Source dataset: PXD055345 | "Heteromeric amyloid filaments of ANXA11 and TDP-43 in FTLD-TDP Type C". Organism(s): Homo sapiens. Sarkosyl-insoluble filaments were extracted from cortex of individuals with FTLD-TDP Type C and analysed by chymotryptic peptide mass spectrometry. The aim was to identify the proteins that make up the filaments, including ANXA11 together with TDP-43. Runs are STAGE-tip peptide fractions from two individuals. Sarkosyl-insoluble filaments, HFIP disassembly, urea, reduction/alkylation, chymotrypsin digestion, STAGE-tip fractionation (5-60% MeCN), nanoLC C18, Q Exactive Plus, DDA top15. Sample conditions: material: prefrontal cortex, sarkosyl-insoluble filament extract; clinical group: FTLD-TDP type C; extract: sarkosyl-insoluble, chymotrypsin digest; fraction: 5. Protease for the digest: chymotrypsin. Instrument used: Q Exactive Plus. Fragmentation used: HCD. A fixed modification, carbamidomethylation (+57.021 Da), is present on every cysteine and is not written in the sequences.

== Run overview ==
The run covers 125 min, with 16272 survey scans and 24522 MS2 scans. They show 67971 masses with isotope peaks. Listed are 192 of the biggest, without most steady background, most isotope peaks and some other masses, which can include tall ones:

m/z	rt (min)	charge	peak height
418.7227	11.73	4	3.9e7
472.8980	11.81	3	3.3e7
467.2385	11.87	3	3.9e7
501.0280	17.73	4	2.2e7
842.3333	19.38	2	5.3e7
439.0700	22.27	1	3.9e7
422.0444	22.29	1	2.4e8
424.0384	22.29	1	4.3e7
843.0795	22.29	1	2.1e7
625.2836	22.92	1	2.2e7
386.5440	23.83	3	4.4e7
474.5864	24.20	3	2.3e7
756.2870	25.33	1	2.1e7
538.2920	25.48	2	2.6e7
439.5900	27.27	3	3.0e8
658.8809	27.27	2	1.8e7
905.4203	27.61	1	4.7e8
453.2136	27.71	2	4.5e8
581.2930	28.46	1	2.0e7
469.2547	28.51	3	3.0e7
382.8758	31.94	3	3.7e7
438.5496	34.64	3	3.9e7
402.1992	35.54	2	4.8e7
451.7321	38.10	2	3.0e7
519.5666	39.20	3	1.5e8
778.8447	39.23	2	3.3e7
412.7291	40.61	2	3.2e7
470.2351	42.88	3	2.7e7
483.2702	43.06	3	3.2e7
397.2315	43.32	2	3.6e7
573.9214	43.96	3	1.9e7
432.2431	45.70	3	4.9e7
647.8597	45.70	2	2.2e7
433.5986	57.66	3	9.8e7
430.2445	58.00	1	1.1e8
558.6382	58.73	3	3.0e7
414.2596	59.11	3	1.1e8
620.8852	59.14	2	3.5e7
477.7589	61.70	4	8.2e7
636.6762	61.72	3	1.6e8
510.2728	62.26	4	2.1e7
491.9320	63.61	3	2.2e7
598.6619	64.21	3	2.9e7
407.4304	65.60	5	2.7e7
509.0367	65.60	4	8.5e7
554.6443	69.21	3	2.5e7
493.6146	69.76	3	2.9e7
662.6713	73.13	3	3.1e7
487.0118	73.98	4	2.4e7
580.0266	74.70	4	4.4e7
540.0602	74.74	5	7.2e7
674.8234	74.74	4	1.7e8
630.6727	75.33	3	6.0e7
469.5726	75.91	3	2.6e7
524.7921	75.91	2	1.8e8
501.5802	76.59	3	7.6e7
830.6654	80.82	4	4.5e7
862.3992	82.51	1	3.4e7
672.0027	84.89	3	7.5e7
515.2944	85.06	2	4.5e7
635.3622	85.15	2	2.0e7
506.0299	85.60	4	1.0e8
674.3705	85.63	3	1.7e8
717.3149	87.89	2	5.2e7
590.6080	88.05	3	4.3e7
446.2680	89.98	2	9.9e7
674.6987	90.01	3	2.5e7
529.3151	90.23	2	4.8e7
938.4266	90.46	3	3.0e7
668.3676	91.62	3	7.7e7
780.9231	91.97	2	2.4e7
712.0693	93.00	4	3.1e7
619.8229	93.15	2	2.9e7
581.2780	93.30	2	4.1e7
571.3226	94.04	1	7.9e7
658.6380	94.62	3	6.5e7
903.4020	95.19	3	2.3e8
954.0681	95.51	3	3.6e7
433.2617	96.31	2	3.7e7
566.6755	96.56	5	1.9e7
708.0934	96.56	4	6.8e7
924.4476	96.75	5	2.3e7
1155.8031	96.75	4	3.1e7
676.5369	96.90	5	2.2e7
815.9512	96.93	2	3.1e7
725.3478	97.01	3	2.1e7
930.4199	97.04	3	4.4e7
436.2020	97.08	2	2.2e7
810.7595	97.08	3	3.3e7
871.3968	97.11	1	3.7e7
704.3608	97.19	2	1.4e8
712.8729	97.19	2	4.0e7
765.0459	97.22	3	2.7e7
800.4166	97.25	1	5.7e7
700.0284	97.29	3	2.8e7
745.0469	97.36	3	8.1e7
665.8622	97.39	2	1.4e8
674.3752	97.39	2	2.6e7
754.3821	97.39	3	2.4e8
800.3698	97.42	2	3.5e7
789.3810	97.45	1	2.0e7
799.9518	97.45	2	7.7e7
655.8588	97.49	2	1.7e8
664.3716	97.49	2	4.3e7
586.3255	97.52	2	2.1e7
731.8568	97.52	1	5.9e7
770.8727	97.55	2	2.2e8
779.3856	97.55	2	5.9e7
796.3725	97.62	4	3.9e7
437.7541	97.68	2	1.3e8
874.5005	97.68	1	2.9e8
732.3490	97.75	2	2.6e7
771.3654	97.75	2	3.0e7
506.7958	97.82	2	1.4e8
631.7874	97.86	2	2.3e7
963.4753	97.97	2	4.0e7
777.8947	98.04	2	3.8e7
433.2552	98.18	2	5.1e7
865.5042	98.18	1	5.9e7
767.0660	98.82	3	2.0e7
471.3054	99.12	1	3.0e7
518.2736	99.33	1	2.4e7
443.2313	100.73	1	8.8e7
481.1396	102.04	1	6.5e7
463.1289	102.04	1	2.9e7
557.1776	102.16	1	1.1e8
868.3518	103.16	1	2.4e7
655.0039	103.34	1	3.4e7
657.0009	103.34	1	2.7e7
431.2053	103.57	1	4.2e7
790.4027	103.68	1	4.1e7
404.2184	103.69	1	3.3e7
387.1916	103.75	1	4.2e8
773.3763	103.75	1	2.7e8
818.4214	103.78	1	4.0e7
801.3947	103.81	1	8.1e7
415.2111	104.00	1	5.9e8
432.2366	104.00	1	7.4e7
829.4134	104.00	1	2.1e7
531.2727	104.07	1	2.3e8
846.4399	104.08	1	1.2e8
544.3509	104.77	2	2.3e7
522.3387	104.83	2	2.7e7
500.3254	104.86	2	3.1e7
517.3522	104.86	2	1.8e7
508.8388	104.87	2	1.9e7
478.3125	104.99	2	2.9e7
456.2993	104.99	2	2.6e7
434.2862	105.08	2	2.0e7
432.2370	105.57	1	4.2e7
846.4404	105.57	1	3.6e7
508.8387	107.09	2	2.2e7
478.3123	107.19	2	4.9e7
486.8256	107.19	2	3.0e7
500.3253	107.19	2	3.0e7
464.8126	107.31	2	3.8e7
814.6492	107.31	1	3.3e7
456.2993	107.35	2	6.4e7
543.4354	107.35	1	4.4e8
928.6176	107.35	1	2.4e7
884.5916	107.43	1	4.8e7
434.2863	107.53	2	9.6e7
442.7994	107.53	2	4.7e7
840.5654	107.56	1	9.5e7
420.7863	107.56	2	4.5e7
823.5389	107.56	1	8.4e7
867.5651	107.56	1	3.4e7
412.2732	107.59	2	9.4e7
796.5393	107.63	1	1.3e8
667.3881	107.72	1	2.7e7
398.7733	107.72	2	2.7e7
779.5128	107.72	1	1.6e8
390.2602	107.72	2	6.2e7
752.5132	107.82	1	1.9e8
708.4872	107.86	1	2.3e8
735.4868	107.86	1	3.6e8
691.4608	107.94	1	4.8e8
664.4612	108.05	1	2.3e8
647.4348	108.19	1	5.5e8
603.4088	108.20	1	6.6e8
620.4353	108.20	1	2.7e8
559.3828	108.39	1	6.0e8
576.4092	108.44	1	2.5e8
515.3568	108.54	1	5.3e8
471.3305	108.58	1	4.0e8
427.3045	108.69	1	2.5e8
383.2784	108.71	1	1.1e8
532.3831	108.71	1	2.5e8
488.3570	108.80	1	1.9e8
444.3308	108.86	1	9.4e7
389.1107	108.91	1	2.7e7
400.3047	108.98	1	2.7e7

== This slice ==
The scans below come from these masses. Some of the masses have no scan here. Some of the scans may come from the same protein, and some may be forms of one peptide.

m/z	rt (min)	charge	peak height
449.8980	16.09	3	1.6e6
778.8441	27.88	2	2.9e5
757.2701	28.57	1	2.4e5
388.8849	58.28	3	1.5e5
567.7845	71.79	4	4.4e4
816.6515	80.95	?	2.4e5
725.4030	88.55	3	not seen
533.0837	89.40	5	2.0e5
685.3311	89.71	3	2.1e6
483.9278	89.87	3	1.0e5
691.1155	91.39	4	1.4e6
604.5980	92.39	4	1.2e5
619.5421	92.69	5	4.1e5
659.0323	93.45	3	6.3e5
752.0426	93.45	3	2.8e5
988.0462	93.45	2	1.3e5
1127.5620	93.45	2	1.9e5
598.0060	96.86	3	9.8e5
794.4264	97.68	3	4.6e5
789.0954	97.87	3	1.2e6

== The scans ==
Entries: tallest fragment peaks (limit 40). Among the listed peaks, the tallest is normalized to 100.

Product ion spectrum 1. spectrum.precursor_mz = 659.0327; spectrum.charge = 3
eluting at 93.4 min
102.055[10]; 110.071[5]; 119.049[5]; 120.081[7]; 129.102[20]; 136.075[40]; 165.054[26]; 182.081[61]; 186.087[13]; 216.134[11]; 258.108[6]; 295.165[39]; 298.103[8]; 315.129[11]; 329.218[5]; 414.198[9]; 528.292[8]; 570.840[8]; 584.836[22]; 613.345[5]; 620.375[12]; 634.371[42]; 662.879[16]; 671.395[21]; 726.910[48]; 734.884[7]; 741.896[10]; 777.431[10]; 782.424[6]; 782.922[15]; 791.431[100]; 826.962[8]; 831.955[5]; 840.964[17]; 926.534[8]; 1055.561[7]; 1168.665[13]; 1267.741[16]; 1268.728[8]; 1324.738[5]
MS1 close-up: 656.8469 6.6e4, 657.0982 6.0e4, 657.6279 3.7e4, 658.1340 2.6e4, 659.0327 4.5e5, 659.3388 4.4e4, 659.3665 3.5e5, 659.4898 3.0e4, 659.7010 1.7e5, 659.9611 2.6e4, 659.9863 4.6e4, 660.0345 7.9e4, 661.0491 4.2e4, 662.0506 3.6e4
Peaks accounted for: y_1 +Y 182.08, y_2 +L 295.17, b_2 +SK 216.13, b_3 +I 329.22, b_8 926.53, b_9^2 +E 528.29, b_10 +L 1168.67, b_10^2 584.84, b_11 +V 1267.74, b_11^2 634.37, b_12^2 +G 662.88, b_13^2 +Q 726.91, b_14^2 +E 791.43, b_15^2 +V 840.96, b_14-H2O^2 782.42, b_14-NH3^2 782.92, b_15-H2O^2 831.96, int(GQ) 186.09, int(QE) 258.11, int(GQE) 315.13, int(VGQE) 414.20, imm(E) 102.06, imm(Y) 136.08
Sequences that fit:
* SKIIQRAEELVGQEVLY [0.99]

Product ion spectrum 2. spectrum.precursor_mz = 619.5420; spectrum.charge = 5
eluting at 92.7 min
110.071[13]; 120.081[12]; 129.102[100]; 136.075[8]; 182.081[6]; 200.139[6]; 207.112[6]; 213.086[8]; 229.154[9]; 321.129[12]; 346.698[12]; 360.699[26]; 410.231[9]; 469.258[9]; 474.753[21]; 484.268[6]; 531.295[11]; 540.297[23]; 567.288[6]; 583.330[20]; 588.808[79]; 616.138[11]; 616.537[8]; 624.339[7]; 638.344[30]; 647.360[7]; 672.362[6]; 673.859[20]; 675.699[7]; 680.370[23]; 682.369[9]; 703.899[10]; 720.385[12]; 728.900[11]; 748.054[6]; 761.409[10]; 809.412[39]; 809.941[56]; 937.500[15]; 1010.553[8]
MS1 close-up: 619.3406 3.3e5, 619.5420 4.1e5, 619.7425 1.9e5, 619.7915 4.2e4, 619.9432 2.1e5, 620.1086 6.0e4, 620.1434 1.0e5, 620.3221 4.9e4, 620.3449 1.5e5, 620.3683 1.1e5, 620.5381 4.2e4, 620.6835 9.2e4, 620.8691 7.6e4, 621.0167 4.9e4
Peaks accounted for: y_1 +Y 182.08, y_4 +RTQ 567.29, y_5 +I 680.37, y_6 +E 809.41, y_7 +K 937.50, y_7^2 469.26, y_11^2 647.36, y_12^2 +L 703.90, y_13^2 +D 761.41, y_14^2 +P 809.94, y_14^3 540.30, b_5 583.33, b_6 +H 720.39, b_6^2 360.70, b_7^2 +V 410.23, b_8^2 +E 474.75, b_9^2 +L 531.30, b_10^2 +D 588.81, b_11^2 +V 638.34, b_12^2 +A 673.86, b_13-H2O^2 728.90, int(AK) 200.14, int(PD) 213.09, imm(H) 110.07, imm(Y) 136.08
Sequences that fit:
* ARQQVHVELDVAKPDLTAALKEIRTQY with an M+1 precursor [0.99]

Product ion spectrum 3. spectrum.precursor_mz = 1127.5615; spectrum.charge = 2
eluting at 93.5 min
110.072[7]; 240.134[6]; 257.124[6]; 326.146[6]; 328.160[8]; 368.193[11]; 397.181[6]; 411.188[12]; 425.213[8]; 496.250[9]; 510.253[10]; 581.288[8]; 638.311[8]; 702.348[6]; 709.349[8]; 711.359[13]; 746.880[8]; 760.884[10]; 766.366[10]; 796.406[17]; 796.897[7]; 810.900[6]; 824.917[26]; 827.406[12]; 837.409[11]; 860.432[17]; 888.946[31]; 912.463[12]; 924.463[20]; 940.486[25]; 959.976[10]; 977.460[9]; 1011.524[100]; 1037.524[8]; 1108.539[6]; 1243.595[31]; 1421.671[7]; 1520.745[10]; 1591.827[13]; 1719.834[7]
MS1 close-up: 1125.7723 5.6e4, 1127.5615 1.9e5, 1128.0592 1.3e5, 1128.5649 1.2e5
Peaks accounted for: y_14 1243.60, b_8 827.41, b_9 +L 940.49, b_10 +A 1011.52, b_14^2 711.36, b_15 +V 1520.75, b_15^2 760.88, b_16 +A 1591.83, b_16^2 796.41, b_17^2 +G 824.92, b_18^2 +A 860.43, b_19^2 +G 888.95, b_20^2 +A 924.46, b_21^2 +A 959.98, b_14-H2O^2 702.35, int(AGAG) 257.12, int(PPSE) 411.19, int(PPSEV) 510.25, int(PPSEVA) 581.29, imm(H) 110.07
Sequences that fit:
* VGDGYVVHLAPPSEVAGAGAASVM [0.90]

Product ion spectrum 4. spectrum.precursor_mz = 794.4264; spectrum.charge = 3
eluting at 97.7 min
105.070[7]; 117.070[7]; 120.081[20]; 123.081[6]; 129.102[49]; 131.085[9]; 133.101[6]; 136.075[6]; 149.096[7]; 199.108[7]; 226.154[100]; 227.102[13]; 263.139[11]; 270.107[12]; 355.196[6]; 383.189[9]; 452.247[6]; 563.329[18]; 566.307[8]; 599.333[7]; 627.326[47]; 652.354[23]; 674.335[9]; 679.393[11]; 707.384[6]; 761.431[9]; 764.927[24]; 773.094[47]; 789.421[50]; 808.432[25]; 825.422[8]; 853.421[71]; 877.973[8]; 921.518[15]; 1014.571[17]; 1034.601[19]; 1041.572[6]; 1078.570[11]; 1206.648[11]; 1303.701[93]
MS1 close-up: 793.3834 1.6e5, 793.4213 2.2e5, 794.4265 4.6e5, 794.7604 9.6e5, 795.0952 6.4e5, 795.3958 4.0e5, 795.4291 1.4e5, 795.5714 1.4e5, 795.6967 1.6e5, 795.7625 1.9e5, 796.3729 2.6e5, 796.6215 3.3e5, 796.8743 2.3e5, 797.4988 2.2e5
Peaks accounted for: y_2 +PF 263.14, y_4 +FR 566.31, y_5 +I 679.39, y_6 +E 808.43, y_7 +I 921.52, y_8 +L 1034.60, y_10 +GD 1206.65, y_11 +P 1303.70, y_11^2 652.35, y_13^2 +PK 764.93, y_15^2 +PE 877.97, b_5 627.33, b_7 +PE 853.42, b_9 +PK 1078.57, b_12^2 +PGD 674.34, b_5-CH4SO 563.33, b_7-CH4SO 789.42, b_9-CH4SO 1014.57, a_5 599.33, a_7 825.42, prec-CH4SO^3 773.09, int(PE-CO) 199.11, int(PK) 226.15, int(PE) 227.10, int(PGD) 270.11, int(EPK) 355.20, int(PGDL) 383.19, int(PEPK) 452.25, imm(F) 120.08
Sequences that fit:
* (ac)-M(ox)RAPIPEPKPGDLIEIFRPF [0.99]

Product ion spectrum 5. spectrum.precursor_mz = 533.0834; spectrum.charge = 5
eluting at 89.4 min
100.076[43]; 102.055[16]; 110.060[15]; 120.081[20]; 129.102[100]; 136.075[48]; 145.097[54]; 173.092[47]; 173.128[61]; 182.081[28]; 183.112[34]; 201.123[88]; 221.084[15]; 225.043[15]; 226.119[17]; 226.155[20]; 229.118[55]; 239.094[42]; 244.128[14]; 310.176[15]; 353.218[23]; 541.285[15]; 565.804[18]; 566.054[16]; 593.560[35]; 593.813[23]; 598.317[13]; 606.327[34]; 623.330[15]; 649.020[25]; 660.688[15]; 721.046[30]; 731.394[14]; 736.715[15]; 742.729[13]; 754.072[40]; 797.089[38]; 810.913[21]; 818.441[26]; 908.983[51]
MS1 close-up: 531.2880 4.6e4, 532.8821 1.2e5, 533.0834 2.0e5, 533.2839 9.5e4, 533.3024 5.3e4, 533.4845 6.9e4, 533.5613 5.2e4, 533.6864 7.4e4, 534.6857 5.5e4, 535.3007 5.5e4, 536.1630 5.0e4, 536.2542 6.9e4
Peaks accounted for: y_1 +Y 182.08, y_2 +K 310.18, y_6^2 353.22, y_14^2 810.91, y_16^2 +PV 908.98, y_16^3 606.33, y_17^3 +K 649.02, y_19^3 +TD 721.05, y_20^3 +V 754.07, y_21^3 +E 797.09, b_2 +AT 173.09, a_2 145.10, imm(E) 102.06, imm(Y) 136.08
Sequences that fit:
* ATVEVTDKPVDEALREAMPKVAKY with an M+1 precursor [0.90]

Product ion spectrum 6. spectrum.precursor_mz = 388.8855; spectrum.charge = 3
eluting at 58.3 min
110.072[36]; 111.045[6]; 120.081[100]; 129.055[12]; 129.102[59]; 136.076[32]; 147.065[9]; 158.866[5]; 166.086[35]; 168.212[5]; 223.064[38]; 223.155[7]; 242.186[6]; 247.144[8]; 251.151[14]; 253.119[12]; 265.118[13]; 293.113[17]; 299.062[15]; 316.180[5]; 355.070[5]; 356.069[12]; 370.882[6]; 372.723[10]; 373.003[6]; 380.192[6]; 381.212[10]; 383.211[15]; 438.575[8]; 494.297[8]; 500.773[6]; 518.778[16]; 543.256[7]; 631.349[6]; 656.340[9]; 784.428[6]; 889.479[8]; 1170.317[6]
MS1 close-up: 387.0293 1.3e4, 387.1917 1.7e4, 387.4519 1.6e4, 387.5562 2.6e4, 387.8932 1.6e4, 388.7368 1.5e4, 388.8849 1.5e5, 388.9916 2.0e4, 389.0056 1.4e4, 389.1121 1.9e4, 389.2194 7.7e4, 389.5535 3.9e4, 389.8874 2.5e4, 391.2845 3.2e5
Peaks accounted for: y_1 +F 166.09, y_2 +S 253.12, y_3 +K 381.21, y_4 +L 494.30, y_5 +H 631.35, y_5^2 316.18, y_6^2 +L 372.72, y_8^2 +YE 518.78, b_6 784.43, prec-NH3^3 383.21, int(LH-CO) 223.16, int(LK) 242.19, int(LH) 251.15, int(YE-CO) 265.12, int(YE) 293.11, int(ELH) 380.19, int(YELH) 543.26, imm(H) 110.07, imm(F) 120.08, imm(Y) 136.08
Sequences that fit:
* KYELHLKSF [0.99]

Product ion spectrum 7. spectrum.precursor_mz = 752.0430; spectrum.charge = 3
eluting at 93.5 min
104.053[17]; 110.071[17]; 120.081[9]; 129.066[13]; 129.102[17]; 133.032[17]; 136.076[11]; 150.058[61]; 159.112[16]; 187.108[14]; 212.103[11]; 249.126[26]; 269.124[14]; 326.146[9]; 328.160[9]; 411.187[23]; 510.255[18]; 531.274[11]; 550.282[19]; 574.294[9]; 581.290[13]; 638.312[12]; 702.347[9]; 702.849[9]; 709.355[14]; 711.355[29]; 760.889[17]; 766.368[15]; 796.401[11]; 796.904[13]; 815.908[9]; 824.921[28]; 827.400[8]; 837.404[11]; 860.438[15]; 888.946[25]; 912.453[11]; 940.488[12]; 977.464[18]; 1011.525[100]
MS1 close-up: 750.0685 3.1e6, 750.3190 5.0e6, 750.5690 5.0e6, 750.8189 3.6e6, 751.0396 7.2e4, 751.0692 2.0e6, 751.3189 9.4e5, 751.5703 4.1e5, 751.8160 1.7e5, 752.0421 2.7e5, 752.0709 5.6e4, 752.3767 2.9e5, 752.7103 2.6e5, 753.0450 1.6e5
The same neutral mass as scan 3, in a different charge state and at about the same time. The peaks in common include scan 3's b_9, b_10, b_14^2, b_15^2, b_16^2, b_17^2, b_18^2 and b_19^2.
Peaks accounted for: y_1 +M 150.06, y_2 +V 249.13, b_8 827.40, b_9 +L 940.49, b_10 +A 1011.53, b_14^2 711.36, b_15^2 +V 760.89, b_16^2 +A 796.40, b_17^2 +G 824.92, b_18^2 +A 860.44, b_19^2 +G 888.95, b_14-H2O^2 702.35, b_17-H2O^2 815.91, a_2 129.10, int(AG) 129.07, int(SV-CO) 159.11, int(SV) 187.11, int(PPSE) 411.19, int(PPSEV) 510.26, int(PPSEVA) 581.29, imm(M) 104.05, imm(H) 110.07, imm(Y) 136.08, b_14-H2O^2+i 702.85, b_16^2+i 796.90
Sequences that fit:
* VGDGYVVHLAPPSEVAGAGAASVM [0.90]

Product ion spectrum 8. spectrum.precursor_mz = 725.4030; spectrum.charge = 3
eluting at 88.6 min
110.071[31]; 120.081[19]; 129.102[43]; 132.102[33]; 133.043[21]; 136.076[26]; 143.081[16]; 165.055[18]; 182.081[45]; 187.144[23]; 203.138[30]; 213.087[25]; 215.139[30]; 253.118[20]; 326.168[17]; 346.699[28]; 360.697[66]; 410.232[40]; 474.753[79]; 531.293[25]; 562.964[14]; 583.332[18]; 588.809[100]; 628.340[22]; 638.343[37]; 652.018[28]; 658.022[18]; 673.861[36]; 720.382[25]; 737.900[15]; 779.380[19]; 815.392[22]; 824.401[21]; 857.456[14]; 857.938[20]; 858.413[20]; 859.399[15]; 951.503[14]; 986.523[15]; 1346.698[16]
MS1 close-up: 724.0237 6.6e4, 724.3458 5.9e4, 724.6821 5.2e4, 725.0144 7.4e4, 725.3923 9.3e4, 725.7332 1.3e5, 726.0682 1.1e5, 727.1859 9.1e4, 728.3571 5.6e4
Peaks accounted for: y_1 +L 132.10, y_2 +A 203.14, b_5 583.33, b_6 +H 720.38, b_6^2 360.70, b_7^2 +V 410.23, b_8^2 +E 474.75, b_9^2 +L 531.29, b_10^2 +D 588.81, b_11^2 +V 638.34, b_12^2 +A 673.86, b_13^2 +K 737.90, b_18^2 986.52, int(AA) 143.08, int(LT-CO) 187.14, int(PD) 213.09, int(LT) 215.14, int(PDL) 326.17, imm(H) 110.07
Sequences that fit:
* ARQQVHVELDVAKPDLTAAL [0.99]

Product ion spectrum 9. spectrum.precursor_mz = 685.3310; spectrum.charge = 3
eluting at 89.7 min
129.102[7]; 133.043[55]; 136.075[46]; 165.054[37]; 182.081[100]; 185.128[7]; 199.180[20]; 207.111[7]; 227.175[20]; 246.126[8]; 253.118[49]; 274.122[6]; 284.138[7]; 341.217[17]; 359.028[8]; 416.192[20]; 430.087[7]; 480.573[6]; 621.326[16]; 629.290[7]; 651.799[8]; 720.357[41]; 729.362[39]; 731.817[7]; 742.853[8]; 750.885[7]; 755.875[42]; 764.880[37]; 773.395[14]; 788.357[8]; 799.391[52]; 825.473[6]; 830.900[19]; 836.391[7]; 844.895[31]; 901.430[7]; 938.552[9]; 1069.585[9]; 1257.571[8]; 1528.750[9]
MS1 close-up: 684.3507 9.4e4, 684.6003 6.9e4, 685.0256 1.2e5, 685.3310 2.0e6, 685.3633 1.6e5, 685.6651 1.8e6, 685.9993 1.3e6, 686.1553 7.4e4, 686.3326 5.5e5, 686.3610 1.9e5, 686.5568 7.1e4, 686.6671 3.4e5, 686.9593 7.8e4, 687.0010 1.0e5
Peaks accounted for: y_1 +Y 182.08, y_2 +A 253.12, b_2 +IL 227.18, b_3 +N 341.22, b_7 825.47, b_8 +L 938.55, b_9 +M 1069.59, b_11^2 +GD 621.33, b_13^2 +ES 729.36, b_14 +A 1528.75, b_14^2 764.88, b_15^2 +C 844.90, b_16^2 +I 901.43, b_13-H2O^2 720.36, b_14-H2O^2 755.88, a_2 199.18, int(IA) 185.13, int(CI-CO) 246.13, int(CI) 274.12, int(ACIA) 416.19, imm(C(cam)) 133.04, imm(Y) 136.08
Sequences that fit:
* ILNPHIHLMGDESACIAY [0.99]

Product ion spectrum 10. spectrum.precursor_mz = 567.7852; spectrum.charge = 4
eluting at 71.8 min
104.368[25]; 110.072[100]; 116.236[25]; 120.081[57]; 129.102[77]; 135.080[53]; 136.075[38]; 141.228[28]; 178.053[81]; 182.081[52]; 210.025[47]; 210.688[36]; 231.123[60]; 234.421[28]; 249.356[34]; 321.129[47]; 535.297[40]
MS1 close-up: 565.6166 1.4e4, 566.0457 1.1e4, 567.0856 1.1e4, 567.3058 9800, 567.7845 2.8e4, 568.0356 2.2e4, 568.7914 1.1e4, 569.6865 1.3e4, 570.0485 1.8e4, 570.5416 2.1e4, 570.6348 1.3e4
Peaks accounted for: nothing assigned
Sequences that fit: unknown

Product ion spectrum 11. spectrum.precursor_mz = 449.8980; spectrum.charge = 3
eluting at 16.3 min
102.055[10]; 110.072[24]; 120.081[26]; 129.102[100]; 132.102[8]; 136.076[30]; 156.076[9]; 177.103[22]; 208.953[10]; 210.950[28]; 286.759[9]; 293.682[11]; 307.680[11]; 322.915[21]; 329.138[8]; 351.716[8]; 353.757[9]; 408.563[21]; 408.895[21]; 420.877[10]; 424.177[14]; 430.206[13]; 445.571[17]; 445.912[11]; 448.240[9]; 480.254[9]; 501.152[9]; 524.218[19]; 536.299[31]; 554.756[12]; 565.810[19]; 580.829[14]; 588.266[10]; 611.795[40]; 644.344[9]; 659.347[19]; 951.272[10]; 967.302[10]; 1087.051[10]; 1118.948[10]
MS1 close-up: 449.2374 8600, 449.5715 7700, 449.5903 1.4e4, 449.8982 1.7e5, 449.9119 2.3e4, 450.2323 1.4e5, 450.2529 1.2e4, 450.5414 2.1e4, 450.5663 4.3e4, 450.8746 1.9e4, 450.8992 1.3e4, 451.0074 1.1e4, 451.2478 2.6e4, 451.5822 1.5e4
Peaks accounted for: nothing assigned
Sequences that fit: unidentified

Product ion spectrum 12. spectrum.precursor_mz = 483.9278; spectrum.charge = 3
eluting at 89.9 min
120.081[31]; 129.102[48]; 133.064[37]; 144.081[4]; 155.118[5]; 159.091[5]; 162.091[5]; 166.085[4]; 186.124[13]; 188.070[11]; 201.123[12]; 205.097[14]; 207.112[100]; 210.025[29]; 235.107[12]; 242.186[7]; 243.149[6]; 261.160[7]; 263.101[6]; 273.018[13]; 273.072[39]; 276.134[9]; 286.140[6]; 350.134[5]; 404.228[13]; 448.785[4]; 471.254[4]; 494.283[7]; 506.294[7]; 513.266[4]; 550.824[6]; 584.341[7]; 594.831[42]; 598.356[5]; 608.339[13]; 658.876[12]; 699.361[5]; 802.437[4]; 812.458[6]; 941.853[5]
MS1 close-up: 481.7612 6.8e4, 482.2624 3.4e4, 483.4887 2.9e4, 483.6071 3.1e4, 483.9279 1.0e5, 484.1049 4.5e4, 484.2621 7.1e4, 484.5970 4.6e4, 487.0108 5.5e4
Peaks accounted for: y_1 +W 205.10, y_2 +A 276.13, y_3 +K 404.23, y_7 802.44, y_9^2 +GK 494.28, y_10^2 +L 550.82, y_11^2 +D 608.34, b_2 +SF 235.11, b_3 +D 350.13, a_2 207.11, int(DLG) 286.14, imm(F) 120.08, imm(W) 159.09
Sequences that fit:
* SFDLGKGEVIKAW [0.99]

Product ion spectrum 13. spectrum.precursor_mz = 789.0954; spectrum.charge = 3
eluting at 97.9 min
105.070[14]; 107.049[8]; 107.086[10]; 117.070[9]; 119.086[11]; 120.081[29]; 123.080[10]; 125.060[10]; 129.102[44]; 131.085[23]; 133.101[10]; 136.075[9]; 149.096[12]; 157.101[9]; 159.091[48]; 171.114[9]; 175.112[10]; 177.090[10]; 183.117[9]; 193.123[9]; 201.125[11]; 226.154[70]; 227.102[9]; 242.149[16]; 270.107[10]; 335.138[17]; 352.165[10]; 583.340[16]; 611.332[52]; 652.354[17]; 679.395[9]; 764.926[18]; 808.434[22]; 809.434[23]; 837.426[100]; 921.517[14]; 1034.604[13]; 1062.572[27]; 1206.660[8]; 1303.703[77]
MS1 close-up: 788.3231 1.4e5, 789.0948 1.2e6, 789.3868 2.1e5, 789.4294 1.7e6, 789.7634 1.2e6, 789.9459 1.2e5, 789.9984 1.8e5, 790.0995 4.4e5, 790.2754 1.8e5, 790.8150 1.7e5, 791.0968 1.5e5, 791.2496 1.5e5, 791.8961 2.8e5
Compared with scan 4, the neutral mass is about 15.99 Da lighter. Recurring here: that scan's y_5, y_6, y_7, y_8, y_10, y_11, y_11^2 and y_13^2. Moved by the same mass: that scan's b_5 to 611.33, b_7 to 837.43, b_9 to 1062.57.
Peaks accounted for: y_5 679.40, y_6 +E 808.43, y_7 +I 921.52, y_8 +L 1034.60, y_10 +GD 1206.66, y_11 +P 1303.70, y_11^2 652.35, y_13^2 +PK 764.93, b_5 611.33, b_7 +PE 837.43, b_9 +PK 1062.57, a_5 583.34, a_7 809.43, int(PK) 226.15, int(PE) 227.10, int(PGD) 270.11, imm(F) 120.08
Sequences that fit:
* (ac)-MRAPIPEPKPGDLIEIFRPF [0.90]

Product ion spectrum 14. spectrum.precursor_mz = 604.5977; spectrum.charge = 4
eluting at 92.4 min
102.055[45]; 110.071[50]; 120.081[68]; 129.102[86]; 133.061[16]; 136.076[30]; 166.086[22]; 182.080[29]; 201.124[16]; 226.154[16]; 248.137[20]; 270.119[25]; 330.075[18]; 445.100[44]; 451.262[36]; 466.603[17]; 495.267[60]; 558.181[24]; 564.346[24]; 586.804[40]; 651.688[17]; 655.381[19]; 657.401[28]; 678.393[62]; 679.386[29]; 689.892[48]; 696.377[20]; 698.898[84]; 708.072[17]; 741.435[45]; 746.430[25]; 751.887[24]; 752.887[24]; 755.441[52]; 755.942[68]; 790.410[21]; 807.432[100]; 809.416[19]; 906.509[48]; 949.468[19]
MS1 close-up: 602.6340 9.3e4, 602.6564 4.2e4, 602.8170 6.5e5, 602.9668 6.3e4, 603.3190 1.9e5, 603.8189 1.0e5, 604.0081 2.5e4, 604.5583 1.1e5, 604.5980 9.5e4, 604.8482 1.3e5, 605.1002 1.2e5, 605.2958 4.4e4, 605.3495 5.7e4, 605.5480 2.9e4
Peaks accounted for: y_1 +Y 182.08, y_3 +RI 451.26, y_4 +I 564.35, y_5 +N 678.39, y_6 +E 807.43, y_7 +V 906.51, b_6 657.40, b_12^2 655.38, b_13^2 +S 698.90, b_14^2 +I 755.44, y_6-NH3 790.41, b_13-H2O^2 689.89, b_14-H2O^2 746.43, int(SI) 201.12, int(PK) 226.15, imm(E) 102.06, imm(Y) 136.08, b_14^2+i 755.94
Sequences that fit:
* GTKRTLPKGQLESIVENIRIY [0.90]

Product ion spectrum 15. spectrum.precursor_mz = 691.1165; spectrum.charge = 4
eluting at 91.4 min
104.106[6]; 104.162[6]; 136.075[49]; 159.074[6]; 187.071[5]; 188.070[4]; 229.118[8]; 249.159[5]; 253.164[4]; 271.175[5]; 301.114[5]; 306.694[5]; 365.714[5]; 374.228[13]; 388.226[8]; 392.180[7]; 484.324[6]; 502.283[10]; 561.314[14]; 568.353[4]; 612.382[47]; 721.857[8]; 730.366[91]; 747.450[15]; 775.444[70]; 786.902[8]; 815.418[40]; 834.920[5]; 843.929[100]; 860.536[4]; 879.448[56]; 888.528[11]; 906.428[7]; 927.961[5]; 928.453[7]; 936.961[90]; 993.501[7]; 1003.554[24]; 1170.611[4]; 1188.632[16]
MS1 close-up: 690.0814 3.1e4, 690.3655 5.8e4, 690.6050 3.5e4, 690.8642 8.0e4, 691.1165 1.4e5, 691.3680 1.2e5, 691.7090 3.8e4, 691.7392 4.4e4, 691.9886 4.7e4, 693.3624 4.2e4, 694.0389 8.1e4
Peaks accounted for: y_4 561.31, y_7 +SEE 906.43, y_12^2 730.37, y_13^2 +I 786.90, y_14^2 +G 815.42, y_15^2 +G 843.93, y_16^2 +A 879.45, y_17^2 +D 936.96, y_18^2 +L 993.50, b_4 484.32, b_5 +Q 612.38, b_5^2 306.69, b_6 +Y 775.44, b_6^2 388.23, b_7 +L 888.53, b_8 +D 1003.55, b_8^2 502.28, b_11 +AGG 1188.63, y_12-NH3^2 721.86, y_15-H2O^2 834.92, y_17-H2O^2 927.96, y_17-NH3^2 928.45, b_2-NH3 253.16, a_6 747.45, a_7 860.54, int(DA-CO) 159.07, int(DA) 187.07, int(LD) 229.12, int(DAGG) 301.11, int(YLD) 392.18, imm(Y) 136.08
Sequences that fit:
* IRITQYLDAGGIPRTAQSEETRVW with an M+1 precursor [0.90]

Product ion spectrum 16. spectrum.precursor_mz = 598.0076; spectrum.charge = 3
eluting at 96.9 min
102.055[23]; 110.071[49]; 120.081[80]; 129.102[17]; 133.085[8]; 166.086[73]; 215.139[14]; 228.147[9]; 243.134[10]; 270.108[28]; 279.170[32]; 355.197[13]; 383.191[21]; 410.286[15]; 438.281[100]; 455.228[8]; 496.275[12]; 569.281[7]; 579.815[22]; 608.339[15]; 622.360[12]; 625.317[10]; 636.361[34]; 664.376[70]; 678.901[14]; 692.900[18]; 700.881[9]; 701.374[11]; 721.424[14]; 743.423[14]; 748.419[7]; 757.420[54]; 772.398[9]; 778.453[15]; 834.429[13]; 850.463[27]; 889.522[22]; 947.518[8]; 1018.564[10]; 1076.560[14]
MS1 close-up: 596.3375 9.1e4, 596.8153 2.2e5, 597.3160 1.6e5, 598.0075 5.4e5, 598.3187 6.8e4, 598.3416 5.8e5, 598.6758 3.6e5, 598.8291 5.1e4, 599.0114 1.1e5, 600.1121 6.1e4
Peaks accounted for: y_1 +F 166.09, y_2 +I 279.17, b_2 +RA 228.15, b_4 +PI 438.28, b_6 +PE 664.38, b_8 +PK 889.52, b_11^2 +PGD 579.82, b_12^2 +L 636.36, b_13^2 +I 692.90, b_14^2 +E 757.42, b_7-H2O 743.42, b_14-H2O^2 748.42, a_4 410.29, int(IE-CO) 215.14, int(IE) 243.13, int(PGD) 270.11, int(EPK) 355.20, int(PGDL) 383.19, int(PGDLI) 496.28, int(PKPGDL) 608.34, int(PGDLIE) 625.32, imm(E) 102.06, imm(F) 120.08
Sequences that fit:
* RAPIPEPKPGDLIEIF [0.90]

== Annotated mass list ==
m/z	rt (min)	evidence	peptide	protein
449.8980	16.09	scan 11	no label	-
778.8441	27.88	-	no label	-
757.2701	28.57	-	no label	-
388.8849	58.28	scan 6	KYELHLKSF	FKBP4
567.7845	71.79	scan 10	no label	-
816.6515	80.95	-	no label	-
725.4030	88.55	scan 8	ARQQVHVELDVAKPDLTAAL	GFAP
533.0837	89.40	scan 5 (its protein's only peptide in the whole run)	ATVEVTDKPVDEALREAMPKVAKY with an M+1 precursor	HEBP1 (rests on one peptide)
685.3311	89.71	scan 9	ILNPHIHLMGDESACIAY	CAMK2A
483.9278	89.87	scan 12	SFDLGKGEVIKAW	FKBP4
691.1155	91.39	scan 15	IRITQYLDAGGIPRTAQSEETRVW with an M+1 precursor	CAMK2A
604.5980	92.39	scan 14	GTKRTLPKGQLESIVENIRIY	PFKL
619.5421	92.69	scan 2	ARQQVHVELDVAKPDLTAALKEIRTQY with an M+1 precursor	GFAP
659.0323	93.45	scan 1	SKIIQRAEELVGQEVLY	PLAAT3
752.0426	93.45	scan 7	VGDGYVVHLAPPSEVAGAGAASVM	PLAAT3
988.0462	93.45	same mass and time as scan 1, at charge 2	SKIIQRAEELVGQEVLY	PLAAT3
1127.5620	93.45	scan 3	VGDGYVVHLAPPSEVAGAGAASVM	PLAAT3
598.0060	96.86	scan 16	RAPIPEPKPGDLIEIF	PLAAT3
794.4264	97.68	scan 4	(ac)-M(ox)RAPIPEPKPGDLIEIFRPF	PLAAT3
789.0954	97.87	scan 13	(ac)-MRAPIPEPKPGDLIEIFRPF	PLAAT3

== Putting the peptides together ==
- Scans 1, 3, 4, 7, 13 and 16: 4 peptides of Phospholipase A and acyltransferase 3 (PLAAT3, P53816). These scans cover residues 1-20, 28-51 and 90-106 of its 162 residues.
- Scans 2 and 8: 2 peptides of Glial fibrillary acidic protein (GFAP, P14136). These scans cover residues 216-242 of its 432 residues.
- Scans 6 and 12: 2 peptides of Peptidyl-prolyl cis-trans isomerase FKBP4 (FKBP4, Q02790). These scans cover residues 78-90 and 244-252 of its 459 residues.
- Scans 9 and 15: 2 peptides of Calcium/calmodulin-dependent protein kinase type II subunit alpha (CAMK2A, Q9UQM7). These scans cover residues 414-455 of its 478 residues.